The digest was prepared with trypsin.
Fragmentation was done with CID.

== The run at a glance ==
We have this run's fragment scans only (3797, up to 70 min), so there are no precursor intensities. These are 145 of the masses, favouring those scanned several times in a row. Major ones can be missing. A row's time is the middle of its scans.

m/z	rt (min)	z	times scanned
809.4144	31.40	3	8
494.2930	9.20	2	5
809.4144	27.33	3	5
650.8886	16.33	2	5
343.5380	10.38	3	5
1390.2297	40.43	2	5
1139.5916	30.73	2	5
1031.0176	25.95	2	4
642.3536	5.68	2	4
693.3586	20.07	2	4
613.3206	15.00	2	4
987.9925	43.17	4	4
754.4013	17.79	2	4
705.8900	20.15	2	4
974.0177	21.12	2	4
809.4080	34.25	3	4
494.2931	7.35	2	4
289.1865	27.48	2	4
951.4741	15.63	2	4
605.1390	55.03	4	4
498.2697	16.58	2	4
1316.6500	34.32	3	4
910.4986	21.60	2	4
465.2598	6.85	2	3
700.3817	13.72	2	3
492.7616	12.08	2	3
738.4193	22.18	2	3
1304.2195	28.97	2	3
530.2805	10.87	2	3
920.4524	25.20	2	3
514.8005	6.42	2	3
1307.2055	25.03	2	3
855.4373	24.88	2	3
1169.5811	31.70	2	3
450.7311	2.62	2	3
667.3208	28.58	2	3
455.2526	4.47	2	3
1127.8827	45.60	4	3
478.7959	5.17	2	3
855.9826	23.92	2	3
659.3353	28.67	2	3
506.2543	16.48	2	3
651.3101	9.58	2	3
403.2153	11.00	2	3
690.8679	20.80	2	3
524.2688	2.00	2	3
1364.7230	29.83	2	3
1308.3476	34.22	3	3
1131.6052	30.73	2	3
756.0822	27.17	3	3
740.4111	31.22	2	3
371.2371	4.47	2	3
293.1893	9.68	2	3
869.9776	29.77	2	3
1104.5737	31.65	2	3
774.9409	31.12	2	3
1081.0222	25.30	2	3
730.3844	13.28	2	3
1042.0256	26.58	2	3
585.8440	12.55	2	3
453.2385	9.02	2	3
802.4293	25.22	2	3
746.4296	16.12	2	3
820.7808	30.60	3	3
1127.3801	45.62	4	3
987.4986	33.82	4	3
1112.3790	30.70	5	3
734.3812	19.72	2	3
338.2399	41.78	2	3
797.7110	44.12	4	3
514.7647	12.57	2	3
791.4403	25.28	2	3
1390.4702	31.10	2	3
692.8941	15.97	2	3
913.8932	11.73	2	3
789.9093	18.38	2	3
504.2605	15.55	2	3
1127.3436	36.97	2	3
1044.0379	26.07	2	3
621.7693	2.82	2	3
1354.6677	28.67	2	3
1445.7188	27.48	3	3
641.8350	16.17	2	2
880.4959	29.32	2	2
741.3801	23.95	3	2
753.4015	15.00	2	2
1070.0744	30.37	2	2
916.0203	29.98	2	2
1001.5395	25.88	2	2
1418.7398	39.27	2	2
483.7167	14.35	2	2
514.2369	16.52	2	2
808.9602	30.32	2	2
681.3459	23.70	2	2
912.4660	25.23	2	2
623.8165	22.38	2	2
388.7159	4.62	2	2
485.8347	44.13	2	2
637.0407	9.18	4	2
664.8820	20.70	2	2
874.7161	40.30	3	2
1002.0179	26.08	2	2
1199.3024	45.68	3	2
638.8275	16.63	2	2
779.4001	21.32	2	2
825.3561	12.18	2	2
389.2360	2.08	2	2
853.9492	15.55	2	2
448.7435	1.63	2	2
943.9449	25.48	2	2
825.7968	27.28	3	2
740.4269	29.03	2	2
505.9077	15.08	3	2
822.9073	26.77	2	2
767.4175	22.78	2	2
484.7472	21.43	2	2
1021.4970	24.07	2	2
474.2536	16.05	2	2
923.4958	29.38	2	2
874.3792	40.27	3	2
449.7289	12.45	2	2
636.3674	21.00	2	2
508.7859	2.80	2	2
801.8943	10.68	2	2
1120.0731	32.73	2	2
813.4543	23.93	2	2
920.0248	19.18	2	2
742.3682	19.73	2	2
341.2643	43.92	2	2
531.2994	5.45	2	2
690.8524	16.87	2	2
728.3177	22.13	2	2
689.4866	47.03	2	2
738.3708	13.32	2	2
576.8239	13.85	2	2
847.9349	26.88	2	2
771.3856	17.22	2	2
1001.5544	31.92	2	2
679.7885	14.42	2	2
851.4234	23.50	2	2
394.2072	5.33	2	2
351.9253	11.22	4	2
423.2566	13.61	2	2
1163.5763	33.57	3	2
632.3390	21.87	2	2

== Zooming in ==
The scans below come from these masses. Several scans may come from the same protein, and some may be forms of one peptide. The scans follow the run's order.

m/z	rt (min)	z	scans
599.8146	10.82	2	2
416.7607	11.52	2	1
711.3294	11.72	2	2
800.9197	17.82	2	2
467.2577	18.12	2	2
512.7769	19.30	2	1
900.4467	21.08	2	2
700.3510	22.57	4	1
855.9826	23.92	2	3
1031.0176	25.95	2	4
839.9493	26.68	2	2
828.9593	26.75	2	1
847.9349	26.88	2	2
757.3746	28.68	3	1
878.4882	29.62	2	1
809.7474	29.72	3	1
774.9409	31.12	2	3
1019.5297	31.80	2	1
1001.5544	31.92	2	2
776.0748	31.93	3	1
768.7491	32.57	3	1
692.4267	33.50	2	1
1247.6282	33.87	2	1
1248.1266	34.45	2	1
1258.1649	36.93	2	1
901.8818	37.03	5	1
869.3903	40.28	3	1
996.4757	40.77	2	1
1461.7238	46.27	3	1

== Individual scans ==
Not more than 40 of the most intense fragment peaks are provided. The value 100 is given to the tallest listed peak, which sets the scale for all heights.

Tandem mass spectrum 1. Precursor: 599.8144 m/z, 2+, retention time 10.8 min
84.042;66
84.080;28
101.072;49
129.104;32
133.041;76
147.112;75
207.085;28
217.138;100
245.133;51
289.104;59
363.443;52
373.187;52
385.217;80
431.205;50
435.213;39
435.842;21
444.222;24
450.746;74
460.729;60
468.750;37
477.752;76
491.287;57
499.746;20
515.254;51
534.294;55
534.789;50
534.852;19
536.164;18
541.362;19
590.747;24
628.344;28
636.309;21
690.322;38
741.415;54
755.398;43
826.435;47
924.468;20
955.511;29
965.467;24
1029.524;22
Peak annotations:
| m/z | ion |
|---|---|
| 84.042 | imm. E-18 |
| 84.080 | imm. K-17 |
| 147.112 | y1 |
| 217.138 | a2 |
| 245.133 | b2 |
| 373.187 | b3 |
| 385.217 | y3 |
| 444.222 | b4 |
| 468.750 | y9-18^2+ |
| 477.752 | y9^2+ |
| 534.294 | y10^2+ |
| 755.398 | y7 |
| 826.435 | y8 |
Proposed sequence: MIQAGLEAHTK, near certain, 99%

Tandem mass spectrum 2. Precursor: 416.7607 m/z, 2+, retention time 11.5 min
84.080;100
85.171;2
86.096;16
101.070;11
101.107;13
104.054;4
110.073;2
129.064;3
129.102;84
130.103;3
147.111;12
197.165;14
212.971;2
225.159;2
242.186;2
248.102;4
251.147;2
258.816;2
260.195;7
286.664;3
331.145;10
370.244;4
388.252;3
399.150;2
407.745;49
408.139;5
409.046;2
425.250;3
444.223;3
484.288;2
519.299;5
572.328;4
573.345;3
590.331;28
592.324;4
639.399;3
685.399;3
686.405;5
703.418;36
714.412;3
Peak annotations:
| m/z | ion |
|---|---|
| 84.080 | imm. K-17 |
| 86.096 | imm. L/I |
| 101.070 | imm. Q |
| 101.107 | imm. K |
| 129.102 | y1-18 |
| 147.111 | y1 |
| 225.159 | b2-17 |
| 242.186 | b2 |
| 407.745 | precursor-17^2+ |
| 444.223 | int AFPQ |
| 519.299 | y4 |
| 590.331 | y5 |
| 685.399 | b6 |
| 686.405 | b6 isotope |
Proposed sequence: IKAFPQK selected as M+1, long shot, 25%

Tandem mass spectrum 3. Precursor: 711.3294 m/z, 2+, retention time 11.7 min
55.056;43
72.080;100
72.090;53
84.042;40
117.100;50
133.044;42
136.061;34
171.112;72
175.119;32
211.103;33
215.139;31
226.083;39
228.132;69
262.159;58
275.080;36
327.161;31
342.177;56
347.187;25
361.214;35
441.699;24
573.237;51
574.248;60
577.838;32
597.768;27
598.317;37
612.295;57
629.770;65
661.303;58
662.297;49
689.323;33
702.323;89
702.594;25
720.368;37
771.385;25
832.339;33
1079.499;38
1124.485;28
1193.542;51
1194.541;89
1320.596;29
Peak annotations:
| m/z | ion |
|---|---|
| 72.080 | imm. V |
| 133.044 | imm. C(cam) |
| 175.119 | y1 |
| 228.132 | b2 |
| 342.177 | b3 |
| 361.214 | y3 |
| 573.237 | b5 |
| 661.303 | y11^2+ |
| 702.323 | precursor-17^2+ |
| 720.368 | y6 |
| 832.339 | b7 |
| 1079.499 | y9 |
| 1193.542 | y10 |
| 1194.541 | y10 isotope |
Proposed sequence: VQNC(cam)AQMEVVSR selected as M+1, toss-up, 60%; else VQN(deam)C(cam)AQMEVVSR, long shot, 5%
A deamidated peptide is hard to tell from a heavier isotope of the unmodified one.

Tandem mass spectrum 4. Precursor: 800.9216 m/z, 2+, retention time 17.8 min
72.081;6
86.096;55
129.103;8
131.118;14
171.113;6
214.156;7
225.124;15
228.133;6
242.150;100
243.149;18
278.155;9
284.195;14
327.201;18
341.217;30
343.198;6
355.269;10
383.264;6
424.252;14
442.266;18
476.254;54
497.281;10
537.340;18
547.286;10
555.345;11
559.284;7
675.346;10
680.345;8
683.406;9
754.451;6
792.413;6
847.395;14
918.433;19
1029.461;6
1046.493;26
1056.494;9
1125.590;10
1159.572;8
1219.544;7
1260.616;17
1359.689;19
Peak annotations:
| m/z | ion |
|---|---|
| 72.081 | imm. V |
| 86.096 | imm. L/I |
| 214.156 | a2 |
| 225.124 | b2-17 |
| 228.133 | int QV |
| 242.150 | b2 |
| 278.155 | y2 |
| 327.201 | int PTK |
| 341.217 | b3 |
| 343.198 | int TIQ |
| 424.252 | b4-18 |
| 442.266 | b4 |
| 476.254 | y4 |
| 537.340 | b5-18 |
| 547.286 | y5 |
| 555.345 | b5 |
| 675.346 | y6 |
| 680.345 | y13^2+ |
| 683.406 | b6 |
| 754.451 | b7 |
| 792.413 | precursor-17^2+ |
| 847.395 | y8 |
| 918.433 | y9 |
| 1029.461 | y10-17 |
| 1046.493 | y10 |
| 1125.590 | b11 |
| 1159.572 | y11 |
| 1260.616 | y12 |
| 1359.689 | y13 |
Proposed sequence: IQVTIQAGDQAPTKM, near certain, 99%

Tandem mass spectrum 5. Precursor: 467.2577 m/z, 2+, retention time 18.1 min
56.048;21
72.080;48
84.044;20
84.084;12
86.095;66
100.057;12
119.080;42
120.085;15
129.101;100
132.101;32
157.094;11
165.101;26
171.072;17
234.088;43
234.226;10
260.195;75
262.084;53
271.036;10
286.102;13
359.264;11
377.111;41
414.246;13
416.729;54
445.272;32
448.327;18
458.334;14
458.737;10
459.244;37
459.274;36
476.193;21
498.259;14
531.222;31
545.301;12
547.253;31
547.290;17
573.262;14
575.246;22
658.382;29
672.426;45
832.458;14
Peak annotations:
| m/z | ion |
|---|---|
| 72.080 | imm. V |
| 86.095 | imm. L/I |
| 132.101 | y1 |
| 234.088 | a2 |
| 260.195 | y2 |
| 262.084 | b2 |
| 359.264 | y3 |
| 377.111 | b3 |
| 416.729 | y7^2+ |
| 458.334 | y4 |
| 458.737 | precursor-17^2+ |
| 547.253 | a5 |
| 575.246 | b5 |
| 672.426 | y6 |
| 832.458 | y7 |
Proposed sequence: TC(cam)DVVVKL, near certain, 99%

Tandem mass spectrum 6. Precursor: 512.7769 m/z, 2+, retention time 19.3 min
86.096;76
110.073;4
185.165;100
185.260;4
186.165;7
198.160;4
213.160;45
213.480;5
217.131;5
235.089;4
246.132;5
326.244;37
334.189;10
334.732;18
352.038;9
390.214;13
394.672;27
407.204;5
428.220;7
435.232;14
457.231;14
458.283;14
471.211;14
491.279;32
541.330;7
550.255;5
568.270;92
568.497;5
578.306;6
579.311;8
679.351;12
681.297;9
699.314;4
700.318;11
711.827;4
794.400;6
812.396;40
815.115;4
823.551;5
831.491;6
Peak annotations:
| m/z | ion |
|---|---|
| 86.096 | imm. L/I |
| 110.073 | imm. H |
| 185.165 | a2 |
| 213.160 | b2 |
| 235.089 | y2 |
| 326.244 | b3 |
| 334.189 | int PVH |
| 435.232 | int PVHT |
| 471.211 | y4 |
| 550.255 | y5-18 |
| 568.270 | y5 |
| 681.297 | y6-18 |
| 699.314 | y6 |
| 794.400 | y7-18 |
| 812.396 | y7 |
Proposed sequence: IVLMPVHTD, near certain, 98%

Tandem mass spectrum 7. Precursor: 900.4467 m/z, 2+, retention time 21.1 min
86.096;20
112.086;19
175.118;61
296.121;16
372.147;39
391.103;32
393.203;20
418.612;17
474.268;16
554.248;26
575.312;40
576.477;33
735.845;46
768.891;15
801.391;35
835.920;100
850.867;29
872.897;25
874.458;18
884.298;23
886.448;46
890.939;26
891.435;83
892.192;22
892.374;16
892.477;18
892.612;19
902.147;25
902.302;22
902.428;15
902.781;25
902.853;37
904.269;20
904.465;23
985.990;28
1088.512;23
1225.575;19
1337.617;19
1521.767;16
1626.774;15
Peak annotations: no assignments
Proposed sequence: no peptide assigned

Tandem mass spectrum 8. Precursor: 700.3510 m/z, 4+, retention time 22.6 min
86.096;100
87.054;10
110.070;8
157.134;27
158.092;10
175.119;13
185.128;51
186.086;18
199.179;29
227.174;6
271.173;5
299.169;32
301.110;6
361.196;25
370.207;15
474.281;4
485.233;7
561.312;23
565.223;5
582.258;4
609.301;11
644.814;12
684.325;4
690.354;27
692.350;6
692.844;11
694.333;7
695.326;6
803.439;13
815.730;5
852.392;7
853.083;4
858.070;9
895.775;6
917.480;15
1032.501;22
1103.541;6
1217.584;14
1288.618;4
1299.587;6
Peak annotations: no assignments
Proposed sequence: no peptide assigned

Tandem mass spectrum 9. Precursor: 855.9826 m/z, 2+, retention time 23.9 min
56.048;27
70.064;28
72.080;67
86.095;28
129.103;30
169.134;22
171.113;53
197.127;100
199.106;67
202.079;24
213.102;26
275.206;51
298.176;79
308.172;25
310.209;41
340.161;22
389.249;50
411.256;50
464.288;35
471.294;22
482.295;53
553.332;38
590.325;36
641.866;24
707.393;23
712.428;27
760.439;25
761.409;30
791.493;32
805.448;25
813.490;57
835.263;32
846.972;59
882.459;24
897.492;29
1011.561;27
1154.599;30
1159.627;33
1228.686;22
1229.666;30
Peak annotations:
| m/z | ion |
|---|---|
| 70.064 | imm. P |
| 72.080 | imm. V |
| 86.095 | imm. L/I |
| 129.103 | y1-18 |
| 169.134 | int PV-28 |
| 171.113 | a2 |
| 197.127 | int PV |
| 199.106 | b2 |
| 275.206 | y2 |
| 298.176 | b3 |
| 308.172 | int LHG |
| 310.209 | int PVL |
| 389.249 | y3 |
| 411.256 | b4 |
| 464.288 | b5-18 |
| 482.295 | b5 |
| 553.332 | b6 |
| 707.393 | y13^2+ |
| 761.409 | y7 |
| 805.448 | y15^2+ |
| 813.490 | b8 |
| 846.972 | precursor-18^2+ |
| 1011.561 | y9 |
| 1229.666 | y11 |
Proposed sequence: TPVLAAFLHGISN(deam)NKK, toss-up, 55%; else TPVLAAFLHGISNN(deam)KK, long shot, 15%
The doubt is over which residue is modified.

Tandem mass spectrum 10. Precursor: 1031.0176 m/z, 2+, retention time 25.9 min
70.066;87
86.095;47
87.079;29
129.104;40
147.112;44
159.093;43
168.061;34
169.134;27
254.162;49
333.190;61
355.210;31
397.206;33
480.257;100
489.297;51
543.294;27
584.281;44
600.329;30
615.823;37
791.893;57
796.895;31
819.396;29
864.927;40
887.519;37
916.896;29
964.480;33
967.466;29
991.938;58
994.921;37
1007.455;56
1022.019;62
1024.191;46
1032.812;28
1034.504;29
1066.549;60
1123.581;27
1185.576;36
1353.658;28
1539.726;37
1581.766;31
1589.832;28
Peak annotations:
| m/z | ion |
|---|---|
| 70.066 | imm. P |
| 86.095 | imm. L/I |
| 147.112 | y1 |
| 159.093 | imm. W |
| 254.162 | b2 |
| 333.190 | y2 |
| 355.210 | b3 |
| 397.206 | int PALD |
| 480.257 | y3 |
| 584.281 | b11-18^2+ |
| 864.927 | b16^2+ |
| 1022.019 | precursor-18^2+ |
| 1185.576 | b11 |
| 1353.658 | b13 |
| 1581.766 | b15 |
Proposed sequence: RPTPFPMSSPSPALDFWK, likely, 80%

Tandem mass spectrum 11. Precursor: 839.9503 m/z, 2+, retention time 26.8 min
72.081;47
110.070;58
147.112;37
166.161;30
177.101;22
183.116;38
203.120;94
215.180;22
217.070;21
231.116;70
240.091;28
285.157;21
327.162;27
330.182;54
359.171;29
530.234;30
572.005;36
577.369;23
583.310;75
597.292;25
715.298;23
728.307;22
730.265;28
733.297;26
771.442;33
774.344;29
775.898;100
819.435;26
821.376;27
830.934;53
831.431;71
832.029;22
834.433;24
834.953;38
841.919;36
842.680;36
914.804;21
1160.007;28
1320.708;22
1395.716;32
Peak annotations: no assignments
Proposed sequence: no reliable match

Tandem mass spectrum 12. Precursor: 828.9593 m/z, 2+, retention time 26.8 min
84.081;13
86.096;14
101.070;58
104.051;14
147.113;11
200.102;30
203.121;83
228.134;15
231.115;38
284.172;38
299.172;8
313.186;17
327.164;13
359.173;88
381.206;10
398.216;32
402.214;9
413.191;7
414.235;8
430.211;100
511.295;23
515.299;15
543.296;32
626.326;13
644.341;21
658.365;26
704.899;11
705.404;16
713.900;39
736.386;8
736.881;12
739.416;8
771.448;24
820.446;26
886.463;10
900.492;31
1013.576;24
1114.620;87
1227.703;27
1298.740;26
Peak annotations:
| m/z | ion |
|---|---|
| 84.081 | imm. K-17 |
| 86.096 | imm. L/I |
| 101.070 | imm. Q |
| 104.051 | imm. M |
| 147.113 | y1 |
| 200.102 | int QA |
| 203.121 | a2 |
| 228.134 | int VQ |
| 231.115 | b2 |
| 284.172 | y2 |
| 299.172 | int VQA |
| 313.186 | int QAI |
| 359.173 | b3 |
| 398.216 | y3 |
| 402.214 | a4 |
| 414.235 | int QAIT |
| 430.211 | b4 |
| 511.295 | y4 |
| 515.299 | a5 |
| 543.296 | b5 |
| 626.326 | b6-18 |
| 644.341 | b6 |
| 658.365 | y5 |
| 704.899 | y12-18^2+ |
| 705.404 | y12-18^2+ isotope |
| 713.900 | y12^2+ |
| 739.416 | b7-18 |
| 771.448 | y6 |
| 820.446 | precursor-17^2+ |
| 886.463 | b8 |
| 900.492 | y7 |
| 1013.576 | y8 |
| 1114.620 | y9 |
| 1227.703 | y10 |
| 1298.740 | y11 |
Proposed sequence: MVQAITLEIFLNHK, near certain, 99%

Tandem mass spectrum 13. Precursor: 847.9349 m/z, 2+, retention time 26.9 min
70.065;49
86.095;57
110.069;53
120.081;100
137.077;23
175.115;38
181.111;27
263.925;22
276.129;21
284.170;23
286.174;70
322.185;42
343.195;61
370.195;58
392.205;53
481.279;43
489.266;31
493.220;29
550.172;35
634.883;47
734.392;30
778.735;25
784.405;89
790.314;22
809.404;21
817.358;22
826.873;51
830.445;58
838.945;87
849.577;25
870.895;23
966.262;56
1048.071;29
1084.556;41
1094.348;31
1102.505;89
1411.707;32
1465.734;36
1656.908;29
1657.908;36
Peak annotations:
| m/z | ion |
|---|---|
| 70.065 | imm. P |
| 86.095 | imm. L/I |
| 175.115 | y1 |
| 838.945 | precursor-18^2+ |
Proposed sequence: PGTTGGGGGGGRRGLGGAPR, long shot, 25%

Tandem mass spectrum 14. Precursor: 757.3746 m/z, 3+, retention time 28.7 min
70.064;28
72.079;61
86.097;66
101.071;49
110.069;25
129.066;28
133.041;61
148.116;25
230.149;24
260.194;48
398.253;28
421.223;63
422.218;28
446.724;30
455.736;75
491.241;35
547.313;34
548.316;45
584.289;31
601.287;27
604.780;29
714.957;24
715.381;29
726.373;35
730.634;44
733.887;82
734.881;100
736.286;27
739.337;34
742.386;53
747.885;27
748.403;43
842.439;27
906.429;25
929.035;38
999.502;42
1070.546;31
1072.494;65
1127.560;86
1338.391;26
Peak annotations:
| m/z | ion |
|---|---|
| 72.079 | imm. V |
| 86.097 | imm. L/I |
| 101.071 | imm. Q |
| 110.069 | imm. H |
| 133.041 | imm. C(cam) |
| 260.194 | y2 |
| 421.223 | b7^2+ |
| 491.241 | y8-18^2+ |
| 584.289 | b4 |
| 999.502 | y8 |
| 1070.546 | y9 |
| 1072.494 | b9 |
| 1127.560 | y10 |
Proposed sequence: HWFLSAVC(cam)AAGATDTFQFLK, very likely, 90%

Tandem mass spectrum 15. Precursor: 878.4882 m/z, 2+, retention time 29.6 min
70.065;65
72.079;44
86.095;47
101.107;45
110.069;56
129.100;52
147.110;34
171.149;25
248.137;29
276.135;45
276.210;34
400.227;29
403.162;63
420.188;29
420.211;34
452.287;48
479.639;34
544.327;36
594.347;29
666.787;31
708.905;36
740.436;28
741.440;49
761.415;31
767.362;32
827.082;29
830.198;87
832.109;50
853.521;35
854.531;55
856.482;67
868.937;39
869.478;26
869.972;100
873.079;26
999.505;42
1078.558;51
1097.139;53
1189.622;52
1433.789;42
Peak annotations:
| m/z | ion |
|---|---|
| 70.065 | imm. P |
| 72.079 | imm. V |
| 86.095 | imm. L/I |
| 101.107 | imm. K |
| 110.069 | imm. H |
| 129.100 | y1-18 |
| 147.110 | y1 |
| 248.137 | a2 |
| 276.135 | b2 |
| 403.162 | b4-17 |
| 420.188 | b4 |
| 452.287 | int LQLP |
| 544.327 | y4 |
| 740.436 | y6 |
| 853.521 | y7 |
| 869.478 | precursor-18^2+ |
| 869.972 | precursor-17^2+ |
| 999.505 | b9-17 |
Proposed sequence: QFGSELLQLPVHLFK, likely, 65%

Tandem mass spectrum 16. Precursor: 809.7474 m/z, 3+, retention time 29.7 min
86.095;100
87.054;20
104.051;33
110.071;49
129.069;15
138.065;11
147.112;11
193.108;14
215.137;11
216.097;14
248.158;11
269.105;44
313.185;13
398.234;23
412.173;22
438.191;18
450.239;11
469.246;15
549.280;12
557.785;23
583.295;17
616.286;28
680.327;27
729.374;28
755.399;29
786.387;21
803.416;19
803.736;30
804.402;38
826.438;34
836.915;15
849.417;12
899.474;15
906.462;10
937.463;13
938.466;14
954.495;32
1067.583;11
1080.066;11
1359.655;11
Peak annotations:
| m/z | ion |
|---|---|
| 86.095 | imm. L/I |
| 87.054 | imm. N |
| 104.051 | imm. M |
| 110.071 | imm. H |
| 147.112 | y1 |
| 193.108 | y3^2+ |
| 216.097 | int NT |
| 248.158 | y2 |
| 269.105 | b2 |
| 313.185 | int IQA |
| 398.234 | int IGIN |
| 450.239 | b8^2+ |
| 469.246 | y9-17^2+ |
| 549.280 | b10-17^2+ |
| 557.785 | b10^2+ |
| 616.286 | b5 |
| 680.327 | b12^2+ |
| 729.374 | b6 |
| 755.399 | y7 |
| 786.387 | b7 |
| 803.416 | precursor-18^3+ |
| 803.736 | precursor-17^3+ |
| 826.438 | y8 |
| 849.417 | y16^2+ |
| 899.474 | b8 |
| 937.463 | y9-17 |
| 938.466 | y9-17 isotope |
| 954.495 | y9 |
| 1067.583 | y10 |
| 1359.655 | b12 |
Proposed sequence: HMTFVIGINTNMIQAGLEAHTK selected as M+1, very likely, 90%

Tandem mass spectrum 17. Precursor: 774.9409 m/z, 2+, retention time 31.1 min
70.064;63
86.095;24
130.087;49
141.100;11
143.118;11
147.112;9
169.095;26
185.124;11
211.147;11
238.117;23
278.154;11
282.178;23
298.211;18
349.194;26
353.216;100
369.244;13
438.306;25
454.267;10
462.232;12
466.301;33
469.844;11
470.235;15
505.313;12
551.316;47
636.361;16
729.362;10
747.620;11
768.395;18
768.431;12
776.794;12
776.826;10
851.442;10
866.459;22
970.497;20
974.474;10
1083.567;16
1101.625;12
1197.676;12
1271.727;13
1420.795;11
Peak annotations: no assignments
Proposed sequence: no peptide assigned

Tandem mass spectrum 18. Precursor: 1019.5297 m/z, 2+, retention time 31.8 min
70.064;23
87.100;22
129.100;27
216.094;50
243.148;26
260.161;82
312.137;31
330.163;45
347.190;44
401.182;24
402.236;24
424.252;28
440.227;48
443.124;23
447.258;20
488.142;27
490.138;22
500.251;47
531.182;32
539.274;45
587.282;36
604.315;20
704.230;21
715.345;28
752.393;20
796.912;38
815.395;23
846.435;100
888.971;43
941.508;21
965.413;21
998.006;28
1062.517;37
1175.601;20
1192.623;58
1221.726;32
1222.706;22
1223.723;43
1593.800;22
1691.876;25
Peak annotations:
| m/z | ion |
|---|---|
| 70.064 | imm. P |
| 260.161 | y2 |
| 330.163 | y3-17 |
| 347.190 | y3 |
| 401.182 | int PTMA |
| 500.251 | int PTMAV |
| 587.282 | int PTMAVS |
| 846.435 | y8 |
| 941.508 | y9-18 |
| 1062.517 | b10-17 |
| 1175.601 | b11-17 |
| 1192.623 | b11 |
| 1691.876 | b16 |
Proposed sequence: YFVLNNAGSLIPTMAVSQL, toss-up, 60%

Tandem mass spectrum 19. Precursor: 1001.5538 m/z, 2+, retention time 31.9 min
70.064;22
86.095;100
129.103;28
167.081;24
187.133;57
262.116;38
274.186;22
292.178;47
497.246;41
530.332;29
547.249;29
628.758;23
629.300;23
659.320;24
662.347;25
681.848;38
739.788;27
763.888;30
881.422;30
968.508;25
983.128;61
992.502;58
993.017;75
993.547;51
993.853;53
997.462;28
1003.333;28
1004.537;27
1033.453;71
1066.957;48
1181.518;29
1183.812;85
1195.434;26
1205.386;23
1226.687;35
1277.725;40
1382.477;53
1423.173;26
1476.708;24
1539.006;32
Peak annotations:
| m/z | ion |
|---|---|
| 70.064 | imm. P |
| 86.095 | imm. L/I |
| 1277.725 | b10 |
Proposed sequence: QRVLRFHSRPEVQHGR, long shot, 30%

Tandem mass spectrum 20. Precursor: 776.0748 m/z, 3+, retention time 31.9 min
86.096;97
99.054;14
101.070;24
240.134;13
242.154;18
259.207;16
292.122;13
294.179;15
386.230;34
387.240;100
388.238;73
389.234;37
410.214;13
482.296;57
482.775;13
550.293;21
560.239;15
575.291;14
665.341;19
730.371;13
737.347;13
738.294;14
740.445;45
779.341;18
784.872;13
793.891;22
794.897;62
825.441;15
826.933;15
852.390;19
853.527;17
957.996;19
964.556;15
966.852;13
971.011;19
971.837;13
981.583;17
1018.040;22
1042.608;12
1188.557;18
Peak annotations:
| m/z | ion |
|---|---|
| 86.096 | imm. L/I |
| 101.070 | imm. Q |
| 240.134 | b3-18 |
| 294.179 | y2 |
| 740.445 | y6 |
| 825.441 | y14^2+ |
| 853.527 | y7 |
| 964.556 | y8-17 |
| 971.011 | y16^2+ |
| 981.583 | y8 |
Proposed sequence: GSLQYQFGSELLQLPVHLFK with a sodium ion in place of a proton (+21.982 Da); the site is not settled, toss-up, 40%

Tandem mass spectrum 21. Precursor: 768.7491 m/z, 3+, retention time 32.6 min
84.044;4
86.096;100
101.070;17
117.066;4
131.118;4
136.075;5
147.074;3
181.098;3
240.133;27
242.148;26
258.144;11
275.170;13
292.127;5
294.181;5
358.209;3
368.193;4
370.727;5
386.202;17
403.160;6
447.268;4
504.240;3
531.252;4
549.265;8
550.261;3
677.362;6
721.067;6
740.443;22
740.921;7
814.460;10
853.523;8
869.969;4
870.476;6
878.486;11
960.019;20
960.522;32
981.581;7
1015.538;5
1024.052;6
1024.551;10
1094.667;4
Peak annotations:
| m/z | ion |
|---|---|
| 84.044 | imm. E-18 |
| 86.096 | imm. L/I |
| 101.070 | imm. Q |
| 117.066 | a2 |
| 136.075 | imm. Y |
| 240.133 | b3-18 |
| 242.148 | int LQ |
| 258.144 | b3 |
| 292.127 | int QY |
| 294.181 | y2 |
| 358.209 | a4 |
| 368.193 | b4-18 |
| 370.727 | y6^2+ |
| 386.202 | b4 |
| 447.268 | int LPVH |
| 531.252 | b5-18 |
| 549.265 | b5 |
| 740.443 | y6 |
| 740.921 | y13^2+ |
| 814.460 | y14^2+ |
| 853.523 | y7 |
| 869.969 | y15-17^2+ |
| 870.476 | y15-17^2+ isotope |
| 878.486 | y15^2+ |
| 960.019 | y16^2+ |
| 960.522 | y16^2+ isotope |
| 981.581 | y8 |
| 1015.538 | y17-17^2+ |
| 1024.052 | y17^2+ |
| 1024.551 | y17^2+ isotope |
| 1094.667 | y9 |
Proposed sequence: GSLQYQFGSELLQLPVHLFK, near certain, 99%

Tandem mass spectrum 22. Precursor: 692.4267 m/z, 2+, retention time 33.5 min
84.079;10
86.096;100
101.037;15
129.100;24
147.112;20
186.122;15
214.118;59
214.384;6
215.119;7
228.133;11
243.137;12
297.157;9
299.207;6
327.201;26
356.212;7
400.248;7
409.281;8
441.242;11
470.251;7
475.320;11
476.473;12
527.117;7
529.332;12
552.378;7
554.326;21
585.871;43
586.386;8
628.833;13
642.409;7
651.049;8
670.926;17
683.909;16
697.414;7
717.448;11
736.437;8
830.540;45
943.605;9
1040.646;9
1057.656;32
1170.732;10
Peak annotations:
| m/z | ion |
|---|---|
| 84.079 | imm. K-17 |
| 86.096 | imm. L/I |
| 101.037 | b1 |
| 129.100 | y1-18 |
| 147.112 | y1 |
| 186.122 | a2 |
| 214.118 | b2 |
| 228.133 | int LN |
| 299.207 | a3 |
| 327.201 | b3 |
| 441.242 | b4 |
| 475.320 | y4 |
| 529.332 | y9^2+ |
| 554.326 | b5 |
| 585.871 | y10^2+ |
| 642.409 | y11^2+ |
| 683.909 | precursor-17^2+ |
| 717.448 | y6 |
| 830.540 | y7 |
| 943.605 | y8 |
| 1057.656 | y9 |
| 1170.732 | y10 |
Proposed sequence: (carb)-GILNILELSLKK, very likely, 85%

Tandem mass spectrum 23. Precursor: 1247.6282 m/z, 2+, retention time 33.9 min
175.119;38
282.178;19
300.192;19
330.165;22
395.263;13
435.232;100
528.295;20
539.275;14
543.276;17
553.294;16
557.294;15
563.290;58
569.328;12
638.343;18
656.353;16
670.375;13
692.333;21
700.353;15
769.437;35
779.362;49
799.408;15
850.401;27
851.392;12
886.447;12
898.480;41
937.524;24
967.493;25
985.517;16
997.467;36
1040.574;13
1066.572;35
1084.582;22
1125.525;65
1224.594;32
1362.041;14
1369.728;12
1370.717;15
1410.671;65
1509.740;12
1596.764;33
Peak annotations:
| m/z | ion |
|---|---|
| 175.119 | y1 |
| 282.178 | b3-18 |
| 300.192 | b3 |
| 330.165 | int TLD |
| 395.263 | b4-18 |
| 435.232 | y3 |
| 528.295 | b5 |
| 563.290 | y4 |
| 638.343 | b6-18 |
| 656.353 | b6 |
| 692.333 | y5 |
| 769.437 | b7 |
| 779.362 | y6 |
| 850.401 | y7 |
| 898.480 | b8 |
| 985.517 | b9 |
| 997.467 | y8 |
| 1066.572 | b10-18 |
| 1084.582 | b10 |
| 1125.525 | y9 |
| 1224.594 | y10 |
| 1369.728 | b12 |
| 1410.671 | y11 |
| 1509.740 | y12 |
| 1596.764 | y13 |
Proposed sequence: VVTLDQIESVWVQFASEQPYR, near certain, 99%

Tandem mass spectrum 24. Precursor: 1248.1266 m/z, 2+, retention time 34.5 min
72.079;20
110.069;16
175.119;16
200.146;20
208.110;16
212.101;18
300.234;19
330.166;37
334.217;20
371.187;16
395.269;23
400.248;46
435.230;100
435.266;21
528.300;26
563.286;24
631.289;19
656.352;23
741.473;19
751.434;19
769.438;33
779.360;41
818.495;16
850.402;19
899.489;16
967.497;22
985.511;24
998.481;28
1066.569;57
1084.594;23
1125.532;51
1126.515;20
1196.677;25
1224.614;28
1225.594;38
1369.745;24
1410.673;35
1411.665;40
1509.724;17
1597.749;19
Relative to scan 23, this peptide measures about 1.00 Da heavier. The peaks in common include scan 23's b9, b10, b12, y1, y3, y4, y6 and y7. Shifted by that mass: scan 23's y9 to 1126.515, y10 to 1225.594, y11 to 1411.665, y13 to 1597.749.
Peak annotations:
| m/z | ion |
|---|---|
| 72.079 | imm. V |
| 175.119 | y1 |
| 330.166 | int TLD |
| 395.269 | b4-18 |
| 435.230 | y3 |
| 528.300 | b5 |
| 563.286 | y4 |
| 656.352 | b6 |
| 751.434 | b7-18 |
| 769.438 | b7 |
| 779.360 | y6 |
| 850.402 | y7 |
| 967.497 | b9-18 |
| 985.511 | b9 |
| 1066.569 | b10-18 |
| 1084.594 | b10 |
| 1126.515 | y9 |
| 1225.594 | y10 |
| 1369.745 | b12 |
| 1411.665 | y11 |
| 1597.749 | y13 |
Proposed sequence: VVTLDQIESVWVQ(deam)FASEQPYR, toss-up, 55%; else VVTLDQIESVWVQFASEQPYR selected as M+1, long shot, 35%
A deamidated peptide is hard to tell from a heavier isotope of the unmodified one.

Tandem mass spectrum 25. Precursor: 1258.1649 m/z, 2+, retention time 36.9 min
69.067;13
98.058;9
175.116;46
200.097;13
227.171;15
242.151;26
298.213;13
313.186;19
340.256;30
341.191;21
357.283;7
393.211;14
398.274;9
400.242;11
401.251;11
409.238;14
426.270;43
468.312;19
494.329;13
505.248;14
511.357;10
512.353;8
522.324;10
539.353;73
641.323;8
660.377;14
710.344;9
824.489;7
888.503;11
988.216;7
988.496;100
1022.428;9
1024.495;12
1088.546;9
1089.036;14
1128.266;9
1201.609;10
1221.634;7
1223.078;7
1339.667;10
Peak annotations:
| m/z | ion |
|---|---|
| 175.116 | y1 |
| 227.171 | b2 |
| 242.151 | int IQ |
| 313.186 | int IQA |
| 340.256 | b3 |
| 426.270 | int LIQA |
| 468.312 | b4 |
| 511.357 | a5 |
| 522.324 | b5-17 |
| 539.353 | b5 |
| 641.323 | int PPGEFL |
| 660.377 | y5 |
| 888.503 | y7 |
| 988.496 | y17^2+ |
| 1221.634 | y10 |
Proposed sequence: LLIQAPPGEFLNAFDDLC(cam)LLVR selected as M+1, toss-up, 60%; else LLIQAPPGEFLN(deam)AFDDLC(cam)LLVR, long shot, 25%
A deamidated peptide is hard to tell from a heavier isotope of the unmodified one.

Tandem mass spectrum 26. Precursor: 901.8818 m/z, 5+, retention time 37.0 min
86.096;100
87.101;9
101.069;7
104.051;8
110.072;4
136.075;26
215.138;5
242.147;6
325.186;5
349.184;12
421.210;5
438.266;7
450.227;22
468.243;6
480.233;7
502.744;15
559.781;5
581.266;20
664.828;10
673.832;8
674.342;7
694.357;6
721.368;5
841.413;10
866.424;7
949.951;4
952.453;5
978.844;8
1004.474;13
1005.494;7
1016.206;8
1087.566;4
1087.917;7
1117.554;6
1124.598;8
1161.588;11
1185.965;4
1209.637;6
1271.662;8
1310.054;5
Peak annotations:
| m/z | ion |
|---|---|
| 86.096 | imm. L/I |
| 101.069 | imm. Q |
| 104.051 | imm. M |
| 110.072 | imm. H |
| 136.075 | imm. Y |
| 215.138 | int TL |
| 242.147 | int IQ |
| 349.184 | y3 |
| 421.210 | b7^2+ |
| 450.227 | y4 |
| 468.243 | int PIAAD |
| 502.744 | b8^2+ |
| 581.266 | y5 |
| 664.828 | b11-18^2+ |
| 673.832 | b11^2+ |
| 694.357 | y6 |
| 721.368 | b12-18^2+ |
| 841.413 | b7 |
| 1004.474 | b8 |
| 1016.206 | y28^3+ |
| 1117.554 | b9 |
| 1161.588 | y11 |
Proposed sequence: IRNDDLNYIQTLLTVSLTLHLLQADEHTLPIAADLMTSSR, very likely, 90%

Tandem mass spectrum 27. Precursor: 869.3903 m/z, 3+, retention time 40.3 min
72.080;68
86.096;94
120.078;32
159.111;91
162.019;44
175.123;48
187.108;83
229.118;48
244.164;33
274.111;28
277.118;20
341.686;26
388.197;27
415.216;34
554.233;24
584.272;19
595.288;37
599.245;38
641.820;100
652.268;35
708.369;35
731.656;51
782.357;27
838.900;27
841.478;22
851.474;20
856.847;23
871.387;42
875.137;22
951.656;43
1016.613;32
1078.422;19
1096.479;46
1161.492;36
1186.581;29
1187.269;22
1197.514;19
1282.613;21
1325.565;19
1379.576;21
Peak annotations:
| m/z | ion |
|---|---|
| 72.080 | imm. V |
| 86.096 | imm. L/I |
| 120.078 | imm. F |
| 159.111 | a2 |
| 187.108 | b2 |
| 229.118 | int VE |
| 415.216 | b4 |
| 595.288 | y5 |
| 641.820 | y12^2+ |
| 708.369 | y6 |
| 1078.422 | b8 |
| 1096.479 | y18^2+ |
| 1282.613 | y12 |
Proposed sequence: SVVEWFYEFVPGAAFMLGFSER with a calcium ion in place of two protons (+37.947 Da); the site is not settled, toss-up, 40%

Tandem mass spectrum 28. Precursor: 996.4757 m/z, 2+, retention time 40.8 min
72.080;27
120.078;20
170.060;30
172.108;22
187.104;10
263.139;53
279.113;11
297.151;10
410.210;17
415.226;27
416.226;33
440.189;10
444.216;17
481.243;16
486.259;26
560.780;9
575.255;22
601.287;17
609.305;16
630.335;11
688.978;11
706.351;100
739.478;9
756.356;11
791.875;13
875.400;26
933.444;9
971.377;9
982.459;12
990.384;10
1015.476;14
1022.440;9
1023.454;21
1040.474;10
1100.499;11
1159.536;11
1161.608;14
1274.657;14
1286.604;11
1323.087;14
Peak annotations:
| m/z | ion |
|---|---|
| 72.080 | imm. V |
| 120.078 | imm. F |
| 187.104 | b2 |
| 263.139 | y2 |
| 279.113 | int FM |
| 297.151 | int PGAA |
| 410.210 | y3 |
| 415.226 | b4 |
| 481.243 | y4 |
| 601.287 | b5 |
| 609.305 | y6 |
| 706.351 | y7 |
| 1022.440 | b8-18 |
| 1040.474 | b8 |
| 1286.604 | b10 |
Proposed sequence: SVVEWFYEFVPGAAFML, near certain, 99%

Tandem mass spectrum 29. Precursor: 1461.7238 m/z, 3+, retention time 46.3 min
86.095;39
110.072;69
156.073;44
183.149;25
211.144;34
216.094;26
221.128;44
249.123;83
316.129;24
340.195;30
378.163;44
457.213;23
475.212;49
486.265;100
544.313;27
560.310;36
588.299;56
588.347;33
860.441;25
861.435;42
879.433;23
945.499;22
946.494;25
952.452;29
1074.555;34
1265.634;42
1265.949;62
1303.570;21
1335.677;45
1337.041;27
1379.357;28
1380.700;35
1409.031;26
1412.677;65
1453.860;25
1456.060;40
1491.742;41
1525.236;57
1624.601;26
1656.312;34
Peak annotations:
| m/z | ion |
|---|---|
| 86.095 | imm. L/I |
| 110.072 | imm. H |
| 221.128 | a2 |
| 249.123 | b2 |
| 378.163 | b3 |
| 457.213 | b4-18 |
| 475.212 | b4 |
| 544.313 | y4 |
| 588.299 | b5 |
| 860.441 | y7 |
| 945.499 | b8 |
| 946.494 | b8 isotope |
| 952.452 | y16-18^2+ |
| 1074.555 | b9 |
| 1456.060 | precursor-17^3+ |
| 1525.236 | y26^2+ |
Proposed sequence: TFEPLPFLQ(deam)FINLGC(cam)NLLTELSFGTFQAWHGMQFLHK, toss-up, 45%; else TFEPLPFLQFINLGC(cam)NLLTELSFGTFQAWHGMQFLHK selected as M+1, long shot, 10%
A deamidated peptide is hard to tell from a heavier isotope of the unmodified one.

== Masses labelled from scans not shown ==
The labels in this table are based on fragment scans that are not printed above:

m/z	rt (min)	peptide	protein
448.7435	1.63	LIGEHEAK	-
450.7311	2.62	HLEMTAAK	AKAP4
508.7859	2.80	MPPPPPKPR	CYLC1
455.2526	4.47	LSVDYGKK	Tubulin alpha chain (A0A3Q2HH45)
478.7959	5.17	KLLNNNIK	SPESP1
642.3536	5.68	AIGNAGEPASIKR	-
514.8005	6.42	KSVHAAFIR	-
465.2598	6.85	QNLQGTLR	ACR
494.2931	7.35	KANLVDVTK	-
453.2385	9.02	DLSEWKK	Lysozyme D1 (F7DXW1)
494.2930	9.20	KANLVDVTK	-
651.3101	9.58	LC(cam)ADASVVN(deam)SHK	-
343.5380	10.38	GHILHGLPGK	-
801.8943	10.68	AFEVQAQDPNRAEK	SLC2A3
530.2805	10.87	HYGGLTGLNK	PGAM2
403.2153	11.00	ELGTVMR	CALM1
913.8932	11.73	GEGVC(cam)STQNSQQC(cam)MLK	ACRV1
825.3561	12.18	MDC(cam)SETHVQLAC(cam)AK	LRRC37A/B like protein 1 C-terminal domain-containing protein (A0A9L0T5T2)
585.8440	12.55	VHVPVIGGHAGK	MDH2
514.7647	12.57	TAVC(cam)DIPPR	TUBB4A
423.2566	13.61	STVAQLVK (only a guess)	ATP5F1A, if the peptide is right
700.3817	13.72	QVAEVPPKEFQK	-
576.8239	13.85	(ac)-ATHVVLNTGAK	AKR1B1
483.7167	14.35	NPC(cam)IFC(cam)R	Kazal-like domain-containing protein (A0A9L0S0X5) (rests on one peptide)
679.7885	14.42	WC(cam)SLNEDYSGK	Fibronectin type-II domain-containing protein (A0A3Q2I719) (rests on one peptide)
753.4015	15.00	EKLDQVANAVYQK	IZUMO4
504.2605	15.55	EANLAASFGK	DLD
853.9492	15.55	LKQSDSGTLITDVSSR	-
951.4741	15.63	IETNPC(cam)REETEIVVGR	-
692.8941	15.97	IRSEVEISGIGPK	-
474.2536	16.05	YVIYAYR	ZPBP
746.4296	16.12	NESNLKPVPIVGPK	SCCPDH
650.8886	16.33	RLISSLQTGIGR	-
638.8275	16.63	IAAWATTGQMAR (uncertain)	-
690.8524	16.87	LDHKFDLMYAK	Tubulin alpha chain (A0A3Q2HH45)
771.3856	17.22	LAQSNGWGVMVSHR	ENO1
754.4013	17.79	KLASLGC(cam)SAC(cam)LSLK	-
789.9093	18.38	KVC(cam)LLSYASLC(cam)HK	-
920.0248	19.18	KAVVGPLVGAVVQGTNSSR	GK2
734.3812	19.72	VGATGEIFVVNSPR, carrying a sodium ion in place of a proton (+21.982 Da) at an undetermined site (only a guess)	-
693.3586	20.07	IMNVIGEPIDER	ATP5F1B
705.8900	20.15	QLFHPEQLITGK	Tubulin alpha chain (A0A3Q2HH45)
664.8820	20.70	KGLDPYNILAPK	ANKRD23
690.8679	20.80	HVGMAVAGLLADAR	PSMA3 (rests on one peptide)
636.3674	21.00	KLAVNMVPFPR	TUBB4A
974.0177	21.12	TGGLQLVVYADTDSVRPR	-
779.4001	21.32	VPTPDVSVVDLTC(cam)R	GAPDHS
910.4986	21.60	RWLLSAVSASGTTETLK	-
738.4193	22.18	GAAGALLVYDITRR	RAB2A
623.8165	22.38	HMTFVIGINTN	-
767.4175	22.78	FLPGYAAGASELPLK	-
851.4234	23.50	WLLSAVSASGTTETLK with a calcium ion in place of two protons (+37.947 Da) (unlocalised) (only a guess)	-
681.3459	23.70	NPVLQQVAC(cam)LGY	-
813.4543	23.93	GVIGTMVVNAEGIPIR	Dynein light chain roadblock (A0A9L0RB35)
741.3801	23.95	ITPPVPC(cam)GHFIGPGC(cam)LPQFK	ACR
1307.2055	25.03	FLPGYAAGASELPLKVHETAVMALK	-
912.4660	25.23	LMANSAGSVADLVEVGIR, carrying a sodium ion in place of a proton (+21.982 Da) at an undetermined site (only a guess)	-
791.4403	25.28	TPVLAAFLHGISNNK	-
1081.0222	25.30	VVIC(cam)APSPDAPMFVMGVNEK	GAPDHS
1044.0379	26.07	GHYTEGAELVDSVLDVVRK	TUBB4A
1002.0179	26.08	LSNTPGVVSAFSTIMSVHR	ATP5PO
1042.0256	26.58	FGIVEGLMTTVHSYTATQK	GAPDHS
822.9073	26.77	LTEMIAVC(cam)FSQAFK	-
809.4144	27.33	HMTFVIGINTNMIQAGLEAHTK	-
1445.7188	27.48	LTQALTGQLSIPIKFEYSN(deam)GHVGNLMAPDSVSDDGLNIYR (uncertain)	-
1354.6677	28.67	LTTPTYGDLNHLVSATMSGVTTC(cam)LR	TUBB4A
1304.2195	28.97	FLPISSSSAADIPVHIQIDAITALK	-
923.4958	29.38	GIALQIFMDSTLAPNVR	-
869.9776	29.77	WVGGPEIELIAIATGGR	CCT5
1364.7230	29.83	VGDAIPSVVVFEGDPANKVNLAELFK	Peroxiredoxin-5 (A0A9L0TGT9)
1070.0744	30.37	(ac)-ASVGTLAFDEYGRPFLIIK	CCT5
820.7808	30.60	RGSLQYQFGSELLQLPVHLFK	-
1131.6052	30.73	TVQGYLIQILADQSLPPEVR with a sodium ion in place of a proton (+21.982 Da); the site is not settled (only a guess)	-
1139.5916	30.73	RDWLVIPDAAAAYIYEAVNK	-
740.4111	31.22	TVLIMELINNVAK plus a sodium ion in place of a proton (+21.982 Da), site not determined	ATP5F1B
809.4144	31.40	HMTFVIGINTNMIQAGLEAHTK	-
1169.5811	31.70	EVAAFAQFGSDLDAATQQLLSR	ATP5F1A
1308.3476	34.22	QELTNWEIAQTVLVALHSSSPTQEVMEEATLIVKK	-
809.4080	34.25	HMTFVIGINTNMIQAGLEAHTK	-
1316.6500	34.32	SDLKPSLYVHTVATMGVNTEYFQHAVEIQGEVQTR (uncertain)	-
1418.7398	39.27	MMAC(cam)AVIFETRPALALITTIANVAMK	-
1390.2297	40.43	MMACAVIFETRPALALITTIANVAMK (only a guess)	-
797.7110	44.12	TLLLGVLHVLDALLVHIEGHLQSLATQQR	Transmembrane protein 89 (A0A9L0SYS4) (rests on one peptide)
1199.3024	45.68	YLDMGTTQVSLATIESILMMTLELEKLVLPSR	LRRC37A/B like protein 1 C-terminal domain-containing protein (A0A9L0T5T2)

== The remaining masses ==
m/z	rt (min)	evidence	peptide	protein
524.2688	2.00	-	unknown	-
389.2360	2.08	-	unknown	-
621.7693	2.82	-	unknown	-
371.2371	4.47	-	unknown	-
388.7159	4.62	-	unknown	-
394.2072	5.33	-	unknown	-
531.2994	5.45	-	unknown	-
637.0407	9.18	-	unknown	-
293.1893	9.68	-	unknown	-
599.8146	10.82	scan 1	MIQAGLEAHTK	-
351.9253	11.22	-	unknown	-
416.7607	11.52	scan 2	IKAFPQK selected as M+1 (only a guess)	IQ domain-containing protein N (A0A9L0S995), if the peptide is right
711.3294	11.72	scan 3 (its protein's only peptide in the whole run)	VQNC(cam)AQMEVVSR selected as M+1 (uncertain)	DPY19L2, if the peptide is right (rests on one peptide)
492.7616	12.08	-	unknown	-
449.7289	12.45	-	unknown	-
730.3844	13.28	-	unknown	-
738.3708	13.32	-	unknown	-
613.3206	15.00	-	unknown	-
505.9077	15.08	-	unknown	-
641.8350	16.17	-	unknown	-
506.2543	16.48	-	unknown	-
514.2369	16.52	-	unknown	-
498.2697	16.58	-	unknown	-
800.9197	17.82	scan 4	IQVTIQAGDQAPTKM	-
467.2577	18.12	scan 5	TC(cam)DVVVKL	-
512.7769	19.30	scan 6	IVLMPVHTD	-
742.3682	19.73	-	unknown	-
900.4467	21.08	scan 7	unknown	-
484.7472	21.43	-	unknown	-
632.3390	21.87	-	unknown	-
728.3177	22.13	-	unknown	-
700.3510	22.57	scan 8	unknown	-
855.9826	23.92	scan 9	TPVLAAFLHGISN(deam)NKK (uncertain)	-
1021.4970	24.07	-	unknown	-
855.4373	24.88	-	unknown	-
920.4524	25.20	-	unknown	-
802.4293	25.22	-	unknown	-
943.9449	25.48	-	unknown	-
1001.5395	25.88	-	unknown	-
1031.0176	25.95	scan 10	RPTPFPMSSPSPALDFWK (uncertain)	Chromosome 5 C1orf56 homolog (A0A9L0SLJ4), if the peptide is right
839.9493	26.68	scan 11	unknown	-
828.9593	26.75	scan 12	MVQAITLEIFLNHK	-
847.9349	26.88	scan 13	PGTTGGGGGGGRRGLGGAPR (only a guess)	-
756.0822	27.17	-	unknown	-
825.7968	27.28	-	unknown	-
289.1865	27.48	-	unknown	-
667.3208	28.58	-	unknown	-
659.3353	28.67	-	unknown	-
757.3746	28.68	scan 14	HWFLSAVC(cam)AAGATDTFQFLK	-
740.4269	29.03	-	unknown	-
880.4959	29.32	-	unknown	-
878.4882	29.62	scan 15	QFGSELLQLPVHLFK (uncertain)	-
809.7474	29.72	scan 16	HMTFVIGINTNMIQAGLEAHTK selected as M+1	-
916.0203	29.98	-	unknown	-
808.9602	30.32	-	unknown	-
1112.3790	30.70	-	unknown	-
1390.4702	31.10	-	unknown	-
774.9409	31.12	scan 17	unknown	-
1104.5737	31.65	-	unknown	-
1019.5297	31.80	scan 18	YFVLNNAGSLIPTMAVSQL (uncertain)	-
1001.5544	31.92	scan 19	QRVLRFHSRPEVQHGR (only a guess)	-
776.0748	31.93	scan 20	GSLQYQFGSELLQLPVHLFK, carrying a sodium ion in place of a proton (+21.982 Da) at an undetermined site (only a guess)	-
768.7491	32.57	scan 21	GSLQYQFGSELLQLPVHLFK	-
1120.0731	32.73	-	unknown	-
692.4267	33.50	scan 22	(carb)-GILNILELSLKK	-
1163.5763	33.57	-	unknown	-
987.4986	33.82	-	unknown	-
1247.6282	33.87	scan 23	VVTLDQIESVWVQFASEQPYR	-
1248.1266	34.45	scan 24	VVTLDQIESVWVQ(deam)FASEQPYR (uncertain)	-
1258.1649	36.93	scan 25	LLIQAPPGEFLNAFDDLC(cam)LLVR selected as M+1 (uncertain)	F-actin-capping protein subunit alpha (A0A3Q2HB92)
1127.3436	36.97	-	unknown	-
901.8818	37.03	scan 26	IRNDDLNYIQTLLTVSLTLHLLQADEHTLPIAADLMTSSR	-
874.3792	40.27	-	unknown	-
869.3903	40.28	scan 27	SVVEWFYEFVPGAAFMLGFSER + a calcium ion in place of two protons (+37.947 Da) (site open) (only a guess)	-
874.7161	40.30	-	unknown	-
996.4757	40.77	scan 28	SVVEWFYEFVPGAAFML	-
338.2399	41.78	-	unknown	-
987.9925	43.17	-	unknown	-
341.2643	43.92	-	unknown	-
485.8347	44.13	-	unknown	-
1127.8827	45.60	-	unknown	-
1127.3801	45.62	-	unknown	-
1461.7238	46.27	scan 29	TFEPLPFLQ(deam)FINLGC(cam)NLLTELSFGTFQAWHGMQFLHK (only a guess)	LRRC37A/B like protein 1 C-terminal domain-containing protein (A0A9L0T5T2), if the peptide is right
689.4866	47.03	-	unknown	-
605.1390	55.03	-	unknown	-